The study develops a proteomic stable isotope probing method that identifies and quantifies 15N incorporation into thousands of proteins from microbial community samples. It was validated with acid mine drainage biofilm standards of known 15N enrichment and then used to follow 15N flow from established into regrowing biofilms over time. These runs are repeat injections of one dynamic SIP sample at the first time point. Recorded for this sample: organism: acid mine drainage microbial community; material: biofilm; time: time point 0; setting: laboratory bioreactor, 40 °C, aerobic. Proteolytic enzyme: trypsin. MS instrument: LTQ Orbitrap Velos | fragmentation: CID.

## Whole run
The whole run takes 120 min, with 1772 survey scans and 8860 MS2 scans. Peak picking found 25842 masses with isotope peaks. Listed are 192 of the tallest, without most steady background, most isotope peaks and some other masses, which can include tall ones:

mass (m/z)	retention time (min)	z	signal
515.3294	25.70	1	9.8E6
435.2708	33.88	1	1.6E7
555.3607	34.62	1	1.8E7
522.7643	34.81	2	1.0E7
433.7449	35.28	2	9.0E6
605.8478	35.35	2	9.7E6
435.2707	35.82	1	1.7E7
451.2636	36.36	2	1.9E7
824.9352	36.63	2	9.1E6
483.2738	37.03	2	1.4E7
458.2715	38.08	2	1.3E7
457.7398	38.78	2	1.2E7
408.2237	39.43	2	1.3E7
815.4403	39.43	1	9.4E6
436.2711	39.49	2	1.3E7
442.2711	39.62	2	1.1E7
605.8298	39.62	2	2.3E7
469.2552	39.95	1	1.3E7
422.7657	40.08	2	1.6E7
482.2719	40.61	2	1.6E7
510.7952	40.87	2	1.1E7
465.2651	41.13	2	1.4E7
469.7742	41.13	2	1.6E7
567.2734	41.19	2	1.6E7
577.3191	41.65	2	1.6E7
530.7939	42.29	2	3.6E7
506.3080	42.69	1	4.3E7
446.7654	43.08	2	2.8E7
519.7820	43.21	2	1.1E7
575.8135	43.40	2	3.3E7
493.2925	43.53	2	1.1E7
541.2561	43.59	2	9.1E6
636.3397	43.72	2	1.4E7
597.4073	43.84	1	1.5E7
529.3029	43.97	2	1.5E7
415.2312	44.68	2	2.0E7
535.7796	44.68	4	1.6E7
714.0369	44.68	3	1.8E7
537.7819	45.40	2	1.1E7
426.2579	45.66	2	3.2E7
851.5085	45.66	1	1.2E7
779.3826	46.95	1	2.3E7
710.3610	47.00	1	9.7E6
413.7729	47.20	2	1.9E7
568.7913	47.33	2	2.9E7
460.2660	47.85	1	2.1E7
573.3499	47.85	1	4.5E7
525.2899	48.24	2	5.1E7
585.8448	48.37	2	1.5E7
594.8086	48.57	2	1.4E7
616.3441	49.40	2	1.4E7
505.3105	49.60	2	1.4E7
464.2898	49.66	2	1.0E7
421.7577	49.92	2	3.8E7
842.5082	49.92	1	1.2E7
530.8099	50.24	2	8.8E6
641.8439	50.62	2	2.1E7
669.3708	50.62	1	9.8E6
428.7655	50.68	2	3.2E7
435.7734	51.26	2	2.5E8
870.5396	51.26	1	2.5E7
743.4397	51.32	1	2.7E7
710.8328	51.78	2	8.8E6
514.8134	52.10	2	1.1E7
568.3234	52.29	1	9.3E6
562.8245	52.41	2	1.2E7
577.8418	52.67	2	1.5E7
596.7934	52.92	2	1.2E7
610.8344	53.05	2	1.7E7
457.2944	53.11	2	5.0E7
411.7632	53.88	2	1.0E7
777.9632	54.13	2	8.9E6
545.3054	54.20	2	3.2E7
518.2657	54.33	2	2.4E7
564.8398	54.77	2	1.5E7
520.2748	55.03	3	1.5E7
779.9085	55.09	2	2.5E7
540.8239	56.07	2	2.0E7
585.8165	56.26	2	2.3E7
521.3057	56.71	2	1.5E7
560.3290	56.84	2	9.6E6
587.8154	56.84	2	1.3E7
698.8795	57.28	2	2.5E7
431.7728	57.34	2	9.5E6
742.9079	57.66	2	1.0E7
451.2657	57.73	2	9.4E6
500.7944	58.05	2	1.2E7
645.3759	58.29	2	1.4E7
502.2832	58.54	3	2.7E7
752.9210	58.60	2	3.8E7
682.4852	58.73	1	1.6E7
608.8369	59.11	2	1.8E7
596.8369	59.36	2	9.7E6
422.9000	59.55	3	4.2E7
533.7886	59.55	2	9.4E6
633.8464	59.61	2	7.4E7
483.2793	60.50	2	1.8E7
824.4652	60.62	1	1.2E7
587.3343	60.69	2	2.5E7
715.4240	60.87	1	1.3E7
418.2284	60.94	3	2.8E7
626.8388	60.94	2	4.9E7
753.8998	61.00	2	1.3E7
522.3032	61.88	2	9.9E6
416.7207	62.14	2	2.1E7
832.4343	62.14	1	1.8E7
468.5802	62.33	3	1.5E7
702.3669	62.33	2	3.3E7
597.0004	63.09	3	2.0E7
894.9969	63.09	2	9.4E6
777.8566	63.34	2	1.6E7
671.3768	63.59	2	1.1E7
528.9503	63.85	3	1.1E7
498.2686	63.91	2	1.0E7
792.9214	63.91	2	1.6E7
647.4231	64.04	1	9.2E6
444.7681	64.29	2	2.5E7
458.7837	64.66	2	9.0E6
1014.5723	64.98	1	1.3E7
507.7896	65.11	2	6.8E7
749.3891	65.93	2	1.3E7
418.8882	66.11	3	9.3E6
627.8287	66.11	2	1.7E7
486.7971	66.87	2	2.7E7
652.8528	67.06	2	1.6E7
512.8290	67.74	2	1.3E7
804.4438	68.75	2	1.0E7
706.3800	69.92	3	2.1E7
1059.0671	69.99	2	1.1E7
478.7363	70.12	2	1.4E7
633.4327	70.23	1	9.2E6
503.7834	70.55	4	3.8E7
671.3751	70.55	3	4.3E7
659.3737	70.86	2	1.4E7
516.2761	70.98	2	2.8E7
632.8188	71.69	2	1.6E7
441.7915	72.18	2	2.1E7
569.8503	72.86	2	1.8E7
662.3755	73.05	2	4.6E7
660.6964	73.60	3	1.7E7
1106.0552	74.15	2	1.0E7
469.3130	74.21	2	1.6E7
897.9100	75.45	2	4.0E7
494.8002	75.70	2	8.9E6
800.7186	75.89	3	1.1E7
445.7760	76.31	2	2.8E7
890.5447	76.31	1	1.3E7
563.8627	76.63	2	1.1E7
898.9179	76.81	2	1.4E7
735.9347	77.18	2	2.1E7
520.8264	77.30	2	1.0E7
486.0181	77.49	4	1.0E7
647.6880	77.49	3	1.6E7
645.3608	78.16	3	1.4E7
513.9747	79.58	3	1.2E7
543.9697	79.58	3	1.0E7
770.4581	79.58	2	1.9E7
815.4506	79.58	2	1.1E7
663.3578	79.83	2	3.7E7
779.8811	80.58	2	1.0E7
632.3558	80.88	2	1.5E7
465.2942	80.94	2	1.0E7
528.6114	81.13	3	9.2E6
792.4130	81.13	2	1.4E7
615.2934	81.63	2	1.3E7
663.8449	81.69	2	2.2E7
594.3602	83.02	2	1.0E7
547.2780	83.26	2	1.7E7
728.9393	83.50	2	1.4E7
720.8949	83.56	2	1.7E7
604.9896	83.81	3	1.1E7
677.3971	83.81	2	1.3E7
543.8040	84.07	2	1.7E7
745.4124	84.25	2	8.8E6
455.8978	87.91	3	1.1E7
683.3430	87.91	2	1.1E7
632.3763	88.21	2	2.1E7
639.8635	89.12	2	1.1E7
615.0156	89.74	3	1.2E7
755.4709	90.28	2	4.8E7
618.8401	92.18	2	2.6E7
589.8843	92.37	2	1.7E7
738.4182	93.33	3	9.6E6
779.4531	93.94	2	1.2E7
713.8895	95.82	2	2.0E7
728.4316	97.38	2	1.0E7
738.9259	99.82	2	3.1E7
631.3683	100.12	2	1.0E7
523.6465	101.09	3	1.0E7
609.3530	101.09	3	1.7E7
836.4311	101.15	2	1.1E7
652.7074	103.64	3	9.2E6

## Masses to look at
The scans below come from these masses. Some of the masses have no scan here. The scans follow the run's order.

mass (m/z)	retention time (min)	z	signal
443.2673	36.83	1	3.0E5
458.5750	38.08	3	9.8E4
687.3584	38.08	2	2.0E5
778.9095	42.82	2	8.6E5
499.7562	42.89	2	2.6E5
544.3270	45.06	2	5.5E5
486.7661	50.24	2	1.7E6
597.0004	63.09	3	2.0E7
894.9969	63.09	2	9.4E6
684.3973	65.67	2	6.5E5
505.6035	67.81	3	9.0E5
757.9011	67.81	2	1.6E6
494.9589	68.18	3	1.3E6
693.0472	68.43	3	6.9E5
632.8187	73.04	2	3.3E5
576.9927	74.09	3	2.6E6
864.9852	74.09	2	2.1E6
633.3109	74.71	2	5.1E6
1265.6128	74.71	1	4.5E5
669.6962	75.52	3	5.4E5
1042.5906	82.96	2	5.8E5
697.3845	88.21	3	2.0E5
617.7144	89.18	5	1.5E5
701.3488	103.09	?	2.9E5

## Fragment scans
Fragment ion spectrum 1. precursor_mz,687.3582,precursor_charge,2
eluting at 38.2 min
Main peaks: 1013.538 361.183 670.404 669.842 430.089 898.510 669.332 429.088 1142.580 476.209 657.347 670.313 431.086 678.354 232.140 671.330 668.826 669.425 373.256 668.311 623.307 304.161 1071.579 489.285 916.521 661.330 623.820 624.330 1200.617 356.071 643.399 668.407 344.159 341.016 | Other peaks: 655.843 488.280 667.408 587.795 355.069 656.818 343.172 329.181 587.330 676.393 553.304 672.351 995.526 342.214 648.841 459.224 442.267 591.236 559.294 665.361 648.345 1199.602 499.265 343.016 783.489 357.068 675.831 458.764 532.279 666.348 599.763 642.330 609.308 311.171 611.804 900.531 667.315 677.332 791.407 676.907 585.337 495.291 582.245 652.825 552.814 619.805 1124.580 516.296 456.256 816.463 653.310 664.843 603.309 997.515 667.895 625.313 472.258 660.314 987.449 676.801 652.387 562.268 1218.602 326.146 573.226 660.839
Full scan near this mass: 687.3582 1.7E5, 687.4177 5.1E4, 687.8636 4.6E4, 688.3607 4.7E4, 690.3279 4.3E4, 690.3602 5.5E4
Peak labels: y2 (232.140), internal-AGIS (329.181), y3-H2O (343.172), y3-NH3 (344.159), y3 (361.183), y8++ (459.224), y4 (476.209), y5-H2O (573.226), y11++ (587.795), y5 (591.236), y12++ (623.307), parent-H2O++ (678.354), b8 (783.489), b9 (898.510), y9-NH3 (987.449), b10-H2O (995.526), b10 (1013.538), b11 (1142.580), b12 (1199.602)
Likeliest peptide: KAGISGLRDDQ(+0.98)GR - 99%

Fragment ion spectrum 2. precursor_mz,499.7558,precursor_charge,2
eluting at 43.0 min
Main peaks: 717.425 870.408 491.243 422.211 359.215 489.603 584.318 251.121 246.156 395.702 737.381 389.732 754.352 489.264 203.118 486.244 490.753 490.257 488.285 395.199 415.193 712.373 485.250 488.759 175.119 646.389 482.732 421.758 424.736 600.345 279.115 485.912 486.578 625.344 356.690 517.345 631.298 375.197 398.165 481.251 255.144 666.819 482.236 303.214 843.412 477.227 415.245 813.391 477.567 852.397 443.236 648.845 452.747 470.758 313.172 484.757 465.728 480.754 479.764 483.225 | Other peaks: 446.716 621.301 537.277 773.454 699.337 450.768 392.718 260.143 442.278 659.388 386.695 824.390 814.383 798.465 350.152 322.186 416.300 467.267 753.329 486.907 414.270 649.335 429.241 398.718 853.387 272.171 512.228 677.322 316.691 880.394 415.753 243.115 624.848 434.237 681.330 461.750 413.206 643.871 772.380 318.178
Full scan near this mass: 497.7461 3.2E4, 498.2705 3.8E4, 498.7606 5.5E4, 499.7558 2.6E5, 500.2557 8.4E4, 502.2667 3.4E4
Peak labels: y1 (175.119), a3 (272.171), y2 (322.186), b4-NH3 (398.165), b4 (415.193), y3 (485.250), parent-H2O++ (490.753), parent-NH3++ (491.243), y4 (584.318), b6 (677.322), y5-H2O (681.330), y5 (699.337), y6 (813.391), b7 (824.390), y7-H2O (852.397), y7-NH3 (853.387), y7 (870.408)
Likeliest peptide: KGNDVYFR - 99%

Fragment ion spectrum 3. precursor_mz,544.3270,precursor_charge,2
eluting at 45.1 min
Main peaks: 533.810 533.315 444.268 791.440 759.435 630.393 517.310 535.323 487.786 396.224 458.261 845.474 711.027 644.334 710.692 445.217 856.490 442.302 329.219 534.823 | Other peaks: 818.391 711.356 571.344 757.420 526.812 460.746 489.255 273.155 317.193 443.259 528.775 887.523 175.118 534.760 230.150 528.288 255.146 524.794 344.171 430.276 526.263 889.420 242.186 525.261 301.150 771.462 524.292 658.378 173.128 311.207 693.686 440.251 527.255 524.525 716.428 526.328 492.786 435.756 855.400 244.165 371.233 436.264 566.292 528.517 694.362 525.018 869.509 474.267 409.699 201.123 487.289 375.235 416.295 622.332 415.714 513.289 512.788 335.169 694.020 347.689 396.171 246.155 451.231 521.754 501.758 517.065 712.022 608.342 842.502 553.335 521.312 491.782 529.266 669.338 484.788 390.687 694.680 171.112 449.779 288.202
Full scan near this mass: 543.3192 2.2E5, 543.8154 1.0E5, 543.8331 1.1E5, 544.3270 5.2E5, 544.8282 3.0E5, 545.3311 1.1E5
Peak labels: a2 (173.128), y1 (175.118), b2 (201.123), y2 (246.155), b3-H2O (311.207), y3 (317.193), b3 (329.219), y4 (430.276), y8-NH3++ (435.756), b4-H2O (440.251), y8++ (444.268), b4 (458.261), y9++ (487.786), y5 (517.310), parent-H2O++ (535.323), b5-H2O (553.335), b5 (571.344), y6 (630.393), b6 (658.378), y7 (759.435), b7 (771.462), b8 (842.502), y8-H2O (869.509), y8 (887.523)
Likeliest peptide: LSKEISIAAR - 99%

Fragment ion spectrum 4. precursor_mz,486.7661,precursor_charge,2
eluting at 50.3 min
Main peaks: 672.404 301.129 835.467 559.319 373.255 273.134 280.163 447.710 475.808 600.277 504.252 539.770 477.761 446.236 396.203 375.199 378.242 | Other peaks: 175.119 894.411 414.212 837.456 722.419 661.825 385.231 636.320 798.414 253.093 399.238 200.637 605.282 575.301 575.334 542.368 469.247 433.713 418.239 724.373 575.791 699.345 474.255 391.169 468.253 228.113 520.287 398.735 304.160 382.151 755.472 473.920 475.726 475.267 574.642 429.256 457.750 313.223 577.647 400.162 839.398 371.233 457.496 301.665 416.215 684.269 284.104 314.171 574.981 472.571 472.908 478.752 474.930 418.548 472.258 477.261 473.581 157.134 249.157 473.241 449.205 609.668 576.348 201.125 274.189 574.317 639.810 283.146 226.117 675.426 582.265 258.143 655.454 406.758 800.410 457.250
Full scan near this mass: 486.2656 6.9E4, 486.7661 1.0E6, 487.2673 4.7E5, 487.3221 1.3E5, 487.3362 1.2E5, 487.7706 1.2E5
Peak labels: y1 (175.119), a2 (273.134), y2 (274.189), y5++ (280.163), b2 (301.129), internal-DVV (314.171), y3 (373.255), b3-H2O (396.203), b3 (414.212), y7++ (418.239), parent-H2O++ (477.761), y5 (559.319), b5-H2O (582.265), b5 (600.277), y6 (672.404), b6 (699.345), b7 (798.414), y7 (835.467)
Likeliest peptide: HYLADVVR - 98%

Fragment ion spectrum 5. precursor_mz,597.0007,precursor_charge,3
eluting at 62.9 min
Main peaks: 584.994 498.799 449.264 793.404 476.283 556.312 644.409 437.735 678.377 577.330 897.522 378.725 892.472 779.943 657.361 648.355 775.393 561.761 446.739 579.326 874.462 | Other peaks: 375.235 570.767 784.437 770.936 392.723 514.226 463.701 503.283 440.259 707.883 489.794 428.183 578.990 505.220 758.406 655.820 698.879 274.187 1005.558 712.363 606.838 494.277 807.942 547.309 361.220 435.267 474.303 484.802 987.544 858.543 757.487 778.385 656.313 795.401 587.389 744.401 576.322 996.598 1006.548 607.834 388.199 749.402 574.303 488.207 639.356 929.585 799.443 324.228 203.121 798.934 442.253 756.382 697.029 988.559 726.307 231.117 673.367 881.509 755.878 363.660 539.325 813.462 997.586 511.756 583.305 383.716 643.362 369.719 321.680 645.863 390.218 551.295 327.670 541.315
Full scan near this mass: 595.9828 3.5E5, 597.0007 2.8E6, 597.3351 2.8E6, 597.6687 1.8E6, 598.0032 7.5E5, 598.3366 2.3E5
Peak labels: a2 (203.121), b2 (231.117), y2 (274.187), internal-PLL (324.228), b6-NH3++ (327.670), y3 (375.235), b7-H2O++ (383.716), y7-H2O++ (388.199), b7++ (392.723), y8-H2O++ (437.735), b8-H2O++ (440.259), y8++ (446.739), b8++ (449.264), y4 (476.283), b9-H2O++ (489.794), y9-H2O++ (494.277), b9++ (498.799), y9++ (503.283), b10-H2O++ (547.309), b10++ (556.312), b5 (574.303), y5 (577.330), b11++ (606.838), b12-H2O++ (648.355), b12++ (657.361), y6 (678.377), b13-H2O++ (698.879), b13++ (707.883), b14-H2O++ (749.402), b14++ (758.406), y14-H2O++ (770.936), y7-H2O (775.393), y14++ (779.943), b7 (784.437), y7 (793.404), b15-H2O++ (798.934), b15-H2O++ iso1 (799.443), b15++ (807.942), y8-H2O (874.462), y8 (892.472), b8 (897.522), y9-H2O (987.544), b9 (996.598), y9 (1005.558)
Likeliest peptide: VMTKNPLLVDTTTTVR - 99%

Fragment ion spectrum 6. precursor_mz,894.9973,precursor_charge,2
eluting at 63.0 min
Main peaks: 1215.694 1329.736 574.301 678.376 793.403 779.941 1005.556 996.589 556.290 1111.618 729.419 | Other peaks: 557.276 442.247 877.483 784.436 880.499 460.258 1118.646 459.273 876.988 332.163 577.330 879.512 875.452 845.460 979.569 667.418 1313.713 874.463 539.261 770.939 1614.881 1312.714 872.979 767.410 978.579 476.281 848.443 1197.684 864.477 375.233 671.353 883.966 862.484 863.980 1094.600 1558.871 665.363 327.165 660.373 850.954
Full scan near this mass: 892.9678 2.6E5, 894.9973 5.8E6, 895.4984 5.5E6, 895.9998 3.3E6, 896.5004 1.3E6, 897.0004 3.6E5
Same neutral mass as scan 5, at another charge and at about the same time. Shared peaks include that scan's b9, y3, y4, y5, y6, y7, y9 and y14++.
Peak labels: b3 (332.163), y3 (375.233), b4-H2O (442.247), b4 (460.258), y4 (476.281), b5-H2O (556.290), b5-NH3 (557.276), b5 (574.301), y5 (577.330), y6-H2O (660.373), b6 (671.353), y6 (678.376), y13++ (729.419), b7-NH3 (767.410), y14-H2O++ (770.939), y14++ (779.941), b7 (784.436), y7 (793.403), y15++ (845.460), y8-H2O (874.463), y8-NH3 (875.452), b8-H2O (879.512), b8-NH3 (880.499), b9-H2O (978.579), b9-NH3 (979.569), b9 (996.589), y9 (1005.556), b10 (1111.618), y10 (1118.646), y11-H2O (1197.684), y11 (1215.694), y12-NH3 (1312.714), b12 (1313.713), y12 (1329.736), y14 (1558.871), b15 (1614.881)
Likeliest peptide: VMTKNPLLVDTTTTVR - 99%

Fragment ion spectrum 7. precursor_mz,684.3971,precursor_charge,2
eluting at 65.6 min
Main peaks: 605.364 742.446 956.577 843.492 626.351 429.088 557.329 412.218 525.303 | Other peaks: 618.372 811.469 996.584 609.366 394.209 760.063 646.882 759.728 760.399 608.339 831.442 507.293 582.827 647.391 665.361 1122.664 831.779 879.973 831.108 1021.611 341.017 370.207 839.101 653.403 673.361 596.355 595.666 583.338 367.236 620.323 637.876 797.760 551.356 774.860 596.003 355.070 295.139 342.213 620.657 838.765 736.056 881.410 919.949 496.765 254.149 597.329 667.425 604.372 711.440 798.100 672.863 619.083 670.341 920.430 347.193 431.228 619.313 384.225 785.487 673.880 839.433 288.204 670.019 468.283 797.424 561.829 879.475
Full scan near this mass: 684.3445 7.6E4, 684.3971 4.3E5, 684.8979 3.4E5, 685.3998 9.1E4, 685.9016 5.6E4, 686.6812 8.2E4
Peak labels: internal-PGV (254.149), b4-H2O (295.139), y4 (347.193), internal-PGVI (367.236), a5 (384.225), b5-H2O (394.209), b5 (412.218), internal-PGVIT (468.283), b6-H2O (507.293), b6 (525.303), y6 (557.329), b12++ (561.829), y13-H2O++ (596.355), y13++ (605.364), b7-H2O (608.339), b13-H2O++ (609.366), b13++ (618.372), b7 (626.351), b14-H2O++ (637.876), b14++ (646.882), b8-H2O (665.361), y8 (742.446), b9 (811.469), y9 (843.492), y10 (956.577), b11 (1021.611)
Likeliest peptide: SAPGVITGKPLTLGG - 99%

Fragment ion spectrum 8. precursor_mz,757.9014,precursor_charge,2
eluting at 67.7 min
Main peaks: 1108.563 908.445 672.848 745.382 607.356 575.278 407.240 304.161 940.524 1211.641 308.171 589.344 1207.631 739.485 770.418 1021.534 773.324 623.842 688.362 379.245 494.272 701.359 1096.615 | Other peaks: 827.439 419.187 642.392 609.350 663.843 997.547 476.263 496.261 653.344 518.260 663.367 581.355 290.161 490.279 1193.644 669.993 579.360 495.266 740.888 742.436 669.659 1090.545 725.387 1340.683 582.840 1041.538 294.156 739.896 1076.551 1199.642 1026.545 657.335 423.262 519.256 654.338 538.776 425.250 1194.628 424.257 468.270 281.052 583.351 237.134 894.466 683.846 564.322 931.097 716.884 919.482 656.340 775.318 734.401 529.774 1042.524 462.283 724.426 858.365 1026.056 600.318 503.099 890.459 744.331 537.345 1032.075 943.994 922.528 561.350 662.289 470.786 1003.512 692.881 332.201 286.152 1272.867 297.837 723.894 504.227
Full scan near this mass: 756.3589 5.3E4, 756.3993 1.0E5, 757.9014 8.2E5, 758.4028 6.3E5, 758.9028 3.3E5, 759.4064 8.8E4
Peak labels: internal-HV (237.134), y2-H2O (286.152), b3-H2O (290.161), internal-GHV (294.156), y2 (304.161), b3 (308.171), a4 (379.245), b4 (407.240), y3 (419.187), b5-H2O (476.263), b5 (494.272), y4 (518.260), y5 (575.278), a6 (579.360), b6-H2O (589.344), b6 (607.356), y12-H2O++ (663.843), y12++ (672.848), y6 (688.362), y13++ (701.359), y7 (745.382), b7 (770.418), b8 (827.439), y8 (908.445), b9 (940.524), b10 (997.547), y9-H2O (1003.512), y9 (1021.534), y10-H2O (1090.545), b11 (1096.615), y10 (1108.563), y11 (1207.631), b12 (1211.641), b13 (1340.683)
Likeliest peptide: IGHVSIYGLGVDER - 99%

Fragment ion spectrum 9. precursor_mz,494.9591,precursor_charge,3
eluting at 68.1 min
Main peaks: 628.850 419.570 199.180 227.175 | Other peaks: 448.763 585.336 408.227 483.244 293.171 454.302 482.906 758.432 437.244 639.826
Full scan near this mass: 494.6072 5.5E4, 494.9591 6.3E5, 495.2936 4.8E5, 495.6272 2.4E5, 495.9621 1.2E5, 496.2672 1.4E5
Peak labels: no assignments
Likeliest peptide: no peptide assigned

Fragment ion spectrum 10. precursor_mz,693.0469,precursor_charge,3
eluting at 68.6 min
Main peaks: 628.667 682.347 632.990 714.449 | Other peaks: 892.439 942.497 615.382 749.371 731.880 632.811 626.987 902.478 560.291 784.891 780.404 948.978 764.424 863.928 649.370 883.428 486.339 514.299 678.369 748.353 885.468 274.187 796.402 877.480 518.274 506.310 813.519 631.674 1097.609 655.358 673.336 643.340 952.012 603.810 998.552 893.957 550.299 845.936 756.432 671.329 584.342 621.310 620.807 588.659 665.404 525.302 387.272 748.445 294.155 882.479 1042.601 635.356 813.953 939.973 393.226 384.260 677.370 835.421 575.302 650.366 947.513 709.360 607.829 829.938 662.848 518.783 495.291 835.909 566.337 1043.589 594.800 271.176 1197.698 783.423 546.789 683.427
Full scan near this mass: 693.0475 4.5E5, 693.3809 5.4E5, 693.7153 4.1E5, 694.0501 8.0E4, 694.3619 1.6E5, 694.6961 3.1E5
Peak labels: y2 (274.187), y3 (387.272), y4 (486.339), b9++ (518.274), b10++ (546.789), b5 (550.299), b11++ (575.302), y16+++ (588.659), y5 (615.382), y17+++ (631.674), b12++ (632.811), b6 (649.370), b13-H2O++ (673.336), b13++ (682.347), y6 (714.449), b14++ (731.880), y14++ (764.424), b15++ (796.402), y7 (813.519), y15++ (813.953), b16++ (845.936), y16++ (882.479), b17-NH3++ (893.957), b17++ (902.478), b18++ (952.012)
Likeliest peptide: IAEHVVKEEGGDVVEVLVR - 99%

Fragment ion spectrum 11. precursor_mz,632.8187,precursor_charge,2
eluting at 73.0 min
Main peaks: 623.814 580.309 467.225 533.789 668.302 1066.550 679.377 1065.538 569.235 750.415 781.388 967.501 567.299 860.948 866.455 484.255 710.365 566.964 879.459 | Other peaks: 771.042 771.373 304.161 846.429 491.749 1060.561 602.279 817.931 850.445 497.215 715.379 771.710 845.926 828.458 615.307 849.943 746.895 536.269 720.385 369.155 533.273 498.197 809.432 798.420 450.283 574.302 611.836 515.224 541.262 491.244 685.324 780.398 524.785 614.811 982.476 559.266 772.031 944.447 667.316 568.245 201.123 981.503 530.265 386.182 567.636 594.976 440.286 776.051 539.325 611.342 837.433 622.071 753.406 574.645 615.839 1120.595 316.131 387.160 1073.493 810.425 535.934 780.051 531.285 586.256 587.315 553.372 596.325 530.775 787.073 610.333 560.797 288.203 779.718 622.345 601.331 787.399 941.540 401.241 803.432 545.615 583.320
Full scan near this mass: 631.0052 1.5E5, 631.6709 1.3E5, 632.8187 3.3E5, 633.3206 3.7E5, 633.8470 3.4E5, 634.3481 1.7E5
Peak labels: y2 (304.161), internal-WE (316.131), b3-NH3 (369.155), b3 (386.182), y3 (467.225), b4-H2O (497.215), b4-NH3 (498.197), b4 (515.224), y8++ (533.273), b5-NH3 (569.235), y4 (580.309), b5 (586.256), parent-H2O++ (623.814), b6-H2O (667.316), b6-NH3 (668.302), y5 (679.377), b6 (685.324), y6 (750.415), b7-H2O (780.398), b7-NH3 (781.388), b7 (798.420), y7 (879.459), b8-NH3 (944.447), y8 (1065.538), y8 iso1 (1066.550), b9-NH3 (1073.493)
Likeliest peptide: QAWEAVIYER - 99%

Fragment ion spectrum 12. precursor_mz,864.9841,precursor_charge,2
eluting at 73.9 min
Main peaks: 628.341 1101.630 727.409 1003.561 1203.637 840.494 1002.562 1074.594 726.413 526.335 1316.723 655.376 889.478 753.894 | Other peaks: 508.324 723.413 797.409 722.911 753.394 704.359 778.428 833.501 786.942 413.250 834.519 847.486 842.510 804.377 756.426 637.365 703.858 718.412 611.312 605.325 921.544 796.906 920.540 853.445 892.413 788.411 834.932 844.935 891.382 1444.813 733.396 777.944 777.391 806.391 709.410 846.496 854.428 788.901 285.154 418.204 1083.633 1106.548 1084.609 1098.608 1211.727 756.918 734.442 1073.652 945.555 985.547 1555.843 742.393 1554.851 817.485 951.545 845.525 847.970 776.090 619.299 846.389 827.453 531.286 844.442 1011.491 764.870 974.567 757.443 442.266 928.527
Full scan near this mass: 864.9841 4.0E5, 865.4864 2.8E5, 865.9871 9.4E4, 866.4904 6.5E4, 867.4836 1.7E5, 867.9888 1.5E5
Peak labels: b3 (285.154), b4 (413.250), y3 (418.204), internal-KLEA (442.266), b5-H2O (508.324), b5 (526.335), y4 (531.286), y5-NH3 (611.312), y5 (628.341), b6-H2O (637.365), b6 (655.376), y12++ (722.911), y12++ iso1 (723.413), b7 (726.413), y6 (727.409), y13-NH3++ (778.428), y13++ (786.942), y7 (840.494), b8 (889.478), a9 (974.567), b9 (1002.562), y8 (1003.561), y9 (1074.594), b10-NH3 (1084.609), b10 (1101.630), y10 (1203.637), y11 (1316.723), y12 (1444.813), b14 (1554.851), y13-NH3 (1555.843)
Likeliest peptide: GVQKLEAYIVPLNQ(+0.98)R - 90% or GVQKLEAYIVPLN(+0.98)QR - 5%

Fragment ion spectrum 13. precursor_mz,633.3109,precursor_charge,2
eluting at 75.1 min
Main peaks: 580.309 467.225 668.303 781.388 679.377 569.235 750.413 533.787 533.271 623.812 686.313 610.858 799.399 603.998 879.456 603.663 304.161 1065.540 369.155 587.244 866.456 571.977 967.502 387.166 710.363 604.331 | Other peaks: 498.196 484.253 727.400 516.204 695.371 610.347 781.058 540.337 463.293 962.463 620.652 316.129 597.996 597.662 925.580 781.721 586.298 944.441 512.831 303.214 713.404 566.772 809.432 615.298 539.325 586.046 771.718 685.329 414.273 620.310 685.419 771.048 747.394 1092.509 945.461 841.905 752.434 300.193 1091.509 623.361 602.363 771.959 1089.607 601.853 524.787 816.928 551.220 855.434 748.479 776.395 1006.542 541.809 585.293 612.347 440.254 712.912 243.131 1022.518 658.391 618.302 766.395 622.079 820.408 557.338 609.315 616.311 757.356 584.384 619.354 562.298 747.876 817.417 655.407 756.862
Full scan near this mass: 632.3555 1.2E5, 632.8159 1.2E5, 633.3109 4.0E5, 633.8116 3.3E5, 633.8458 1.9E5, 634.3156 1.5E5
Relative to scan 11, the neutral mass is about 0.98 Da heavier. Recurring here: that scan's y2, y3, y4, y5, y6, y7, y8 and y8++. Moved by the same mass: scan 11's b3 to 387.166, b4 to 516.204, b5 to 587.244, b6 to 686.313, b7 to 799.399.
Peak labels: y2 (304.161), internal-WE (316.129), b3-H2O (369.155), b3 (387.166), y3 (467.225), b4-H2O (498.196), b4 (516.204), y8++ (533.271), y4-H2O (562.298), b5-H2O (569.235), y4 (580.309), b5 (587.244), b6-H2O (668.303), y5 (679.377), b6 (686.313), y6 (750.413), b7-H2O (781.388), b7 (799.399), y7 (879.456), b8 (962.463), y8 (1065.540), b9 (1091.509), b9 iso1 (1092.509)
Likeliest peptide: Q(+0.98)AWEAVIYER - 99%

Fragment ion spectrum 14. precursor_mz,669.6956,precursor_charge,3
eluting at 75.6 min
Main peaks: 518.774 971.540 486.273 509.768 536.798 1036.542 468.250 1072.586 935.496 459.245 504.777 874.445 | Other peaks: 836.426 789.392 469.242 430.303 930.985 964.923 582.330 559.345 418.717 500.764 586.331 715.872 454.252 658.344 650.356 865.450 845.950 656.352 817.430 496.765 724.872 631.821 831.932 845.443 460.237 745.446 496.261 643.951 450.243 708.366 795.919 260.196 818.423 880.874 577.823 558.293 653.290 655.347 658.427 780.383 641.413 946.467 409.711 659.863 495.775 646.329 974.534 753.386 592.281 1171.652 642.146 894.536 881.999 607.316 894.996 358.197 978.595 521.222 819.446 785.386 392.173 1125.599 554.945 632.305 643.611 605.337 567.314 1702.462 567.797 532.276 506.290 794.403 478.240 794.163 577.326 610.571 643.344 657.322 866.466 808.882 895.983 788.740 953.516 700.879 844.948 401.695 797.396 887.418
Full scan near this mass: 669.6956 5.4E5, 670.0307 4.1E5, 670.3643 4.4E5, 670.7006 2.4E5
Peak labels: y2 (260.196), b7-H2O++ (409.711), b7++ (418.717), y4 (430.303), b8-H2O++ (459.245), b8++ (468.250), y9++ (486.273), b9-H2O++ (509.768), b9++ (518.774), y10++ (536.798), b10-H2O++ (558.293), y5 (559.345), y11-H2O++ (577.326), y11-NH3++ (577.823), y11++ (586.331), b5 (607.316), b11++ (631.821), y12++ (650.356), y13++ (700.879), b6 (708.366), b13-H2O++ (715.872), b13++ (724.872), y7 (745.446), b14-H2O++ (780.383), b14++ (789.392), b7 (836.426), b16++ (874.445), b17++ (930.985), b8 (935.496), y9 (971.540), b9 (1036.542), y10 (1072.586), y11 (1171.652)
Likeliest peptide: SRVTYTQVTPESVEGILK - 99%

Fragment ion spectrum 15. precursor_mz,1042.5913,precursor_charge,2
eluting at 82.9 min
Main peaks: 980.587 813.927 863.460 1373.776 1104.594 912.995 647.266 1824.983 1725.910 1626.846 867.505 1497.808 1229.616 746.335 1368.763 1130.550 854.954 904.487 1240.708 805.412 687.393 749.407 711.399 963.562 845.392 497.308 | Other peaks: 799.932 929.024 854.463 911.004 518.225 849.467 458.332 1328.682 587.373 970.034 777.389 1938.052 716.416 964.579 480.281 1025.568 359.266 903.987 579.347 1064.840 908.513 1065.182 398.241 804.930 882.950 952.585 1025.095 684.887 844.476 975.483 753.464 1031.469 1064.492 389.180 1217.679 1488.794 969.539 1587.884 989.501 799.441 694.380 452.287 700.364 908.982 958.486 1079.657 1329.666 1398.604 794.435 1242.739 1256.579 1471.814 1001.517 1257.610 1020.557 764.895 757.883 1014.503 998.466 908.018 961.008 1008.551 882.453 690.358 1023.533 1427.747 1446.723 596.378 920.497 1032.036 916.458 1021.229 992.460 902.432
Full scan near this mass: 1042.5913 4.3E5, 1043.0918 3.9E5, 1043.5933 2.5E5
Peak labels: y3 (359.266), internal-PYQ (389.180), b4 (398.241), y4 (458.332), b5-NH3 (480.281), b5 (497.308), internal-PYQE (518.225), b6-NH3 (579.347), y5 (587.373), b6 (596.378), internal-PYQEE (647.266), b12++ (684.887), y11++ (687.393), b7-NH3 (694.380), b7 (711.399), y6 (716.416), internal-PYQEEV (746.335), b13++ (749.407), y13++ (794.435), b14-H2O++ (804.930), b14-NH3++ (805.412), b14++ (813.927), y7 (844.476), b15-H2O++ (854.463), b15-NH3++ (854.954), b15++ (863.460), b8 (867.505), b16-H2O++ (903.987), b16-NH3++ (904.487), b16++ (912.995), y16++ (929.024), b9-NH3 (963.562), b17++ (969.539), b17++ iso1 (970.034), b9 (980.587), y9 (1104.594), y10 (1217.679), b11 (1240.708), b12 (1368.763), y11 (1373.776), y12 (1488.794), b13 (1497.808), y13 (1587.884), b14 (1626.846), b15 (1725.910), b16 (1824.983), b17 (1938.052)
Likeliest peptide: NLGLVVDRLPYQEEVVIK - 99%

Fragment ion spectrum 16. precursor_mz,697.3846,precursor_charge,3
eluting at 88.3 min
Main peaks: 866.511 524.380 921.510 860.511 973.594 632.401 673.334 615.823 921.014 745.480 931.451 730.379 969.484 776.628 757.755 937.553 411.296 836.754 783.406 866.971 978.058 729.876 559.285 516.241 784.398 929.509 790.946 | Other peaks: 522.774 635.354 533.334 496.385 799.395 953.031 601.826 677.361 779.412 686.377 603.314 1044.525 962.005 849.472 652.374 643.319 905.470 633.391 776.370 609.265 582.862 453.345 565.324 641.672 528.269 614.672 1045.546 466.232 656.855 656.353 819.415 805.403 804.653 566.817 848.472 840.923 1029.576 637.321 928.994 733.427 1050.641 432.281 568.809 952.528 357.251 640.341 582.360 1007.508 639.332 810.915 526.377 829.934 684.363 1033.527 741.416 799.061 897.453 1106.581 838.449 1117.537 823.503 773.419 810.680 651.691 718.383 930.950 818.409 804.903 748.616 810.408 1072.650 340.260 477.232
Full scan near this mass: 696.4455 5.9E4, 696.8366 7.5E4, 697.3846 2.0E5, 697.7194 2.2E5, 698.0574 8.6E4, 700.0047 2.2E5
Peak labels: y4 (432.281), y5 (533.334), b10++ (559.285), b11++ (615.823), y6 (632.401), y17+++ (635.354), b12++ (673.334), b13++ (729.876), b13++ iso1 (730.379), y7 (745.480), b14++ (779.412), b7 (818.409), b15++ (829.934), y8 (860.511), b17++ (928.994), y17++ (952.528), y17++ iso1 (953.031), y9 (973.594), y10 (1072.650), b10 (1117.537)
Likeliest peptide: SVMEKN(+0.98)KEAVIDIVTVVSK - 90%

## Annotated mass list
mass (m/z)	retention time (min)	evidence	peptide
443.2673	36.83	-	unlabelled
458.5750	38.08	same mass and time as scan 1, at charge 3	KAGISGLRDDQ(+0.98)GR
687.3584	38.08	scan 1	KAGISGLRDDQ(+0.98)GR
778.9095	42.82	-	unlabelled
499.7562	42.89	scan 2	KGNDVYFR
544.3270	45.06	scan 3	LSKEISIAAR
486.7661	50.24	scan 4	HYLADVVR
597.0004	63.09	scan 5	VMTKNPLLVDTTTTVR
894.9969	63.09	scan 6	VMTKNPLLVDTTTTVR
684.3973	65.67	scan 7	SAPGVITGKPLTLGG
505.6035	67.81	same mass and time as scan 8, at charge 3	IGHVSIYGLGVDER
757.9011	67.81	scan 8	IGHVSIYGLGVDER
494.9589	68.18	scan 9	unlabelled
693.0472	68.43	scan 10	IAEHVVKEEGGDVVEVLVR
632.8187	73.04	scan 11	QAWEAVIYER
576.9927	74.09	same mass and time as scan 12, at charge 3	GVQKLEAYIVPLNQ(+0.98)R (site uncertain)
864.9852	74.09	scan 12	GVQKLEAYIVPLNQ(+0.98)R (site uncertain)
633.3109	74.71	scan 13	Q(+0.98)AWEAVIYER
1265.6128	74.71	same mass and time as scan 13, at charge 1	Q(+0.98)AWEAVIYER
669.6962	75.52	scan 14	SRVTYTQVTPESVEGILK
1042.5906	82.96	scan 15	NLGLVVDRLPYQEEVVIK
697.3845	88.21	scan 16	SVMEKN(+0.98)KEAVIDIVTVVSK
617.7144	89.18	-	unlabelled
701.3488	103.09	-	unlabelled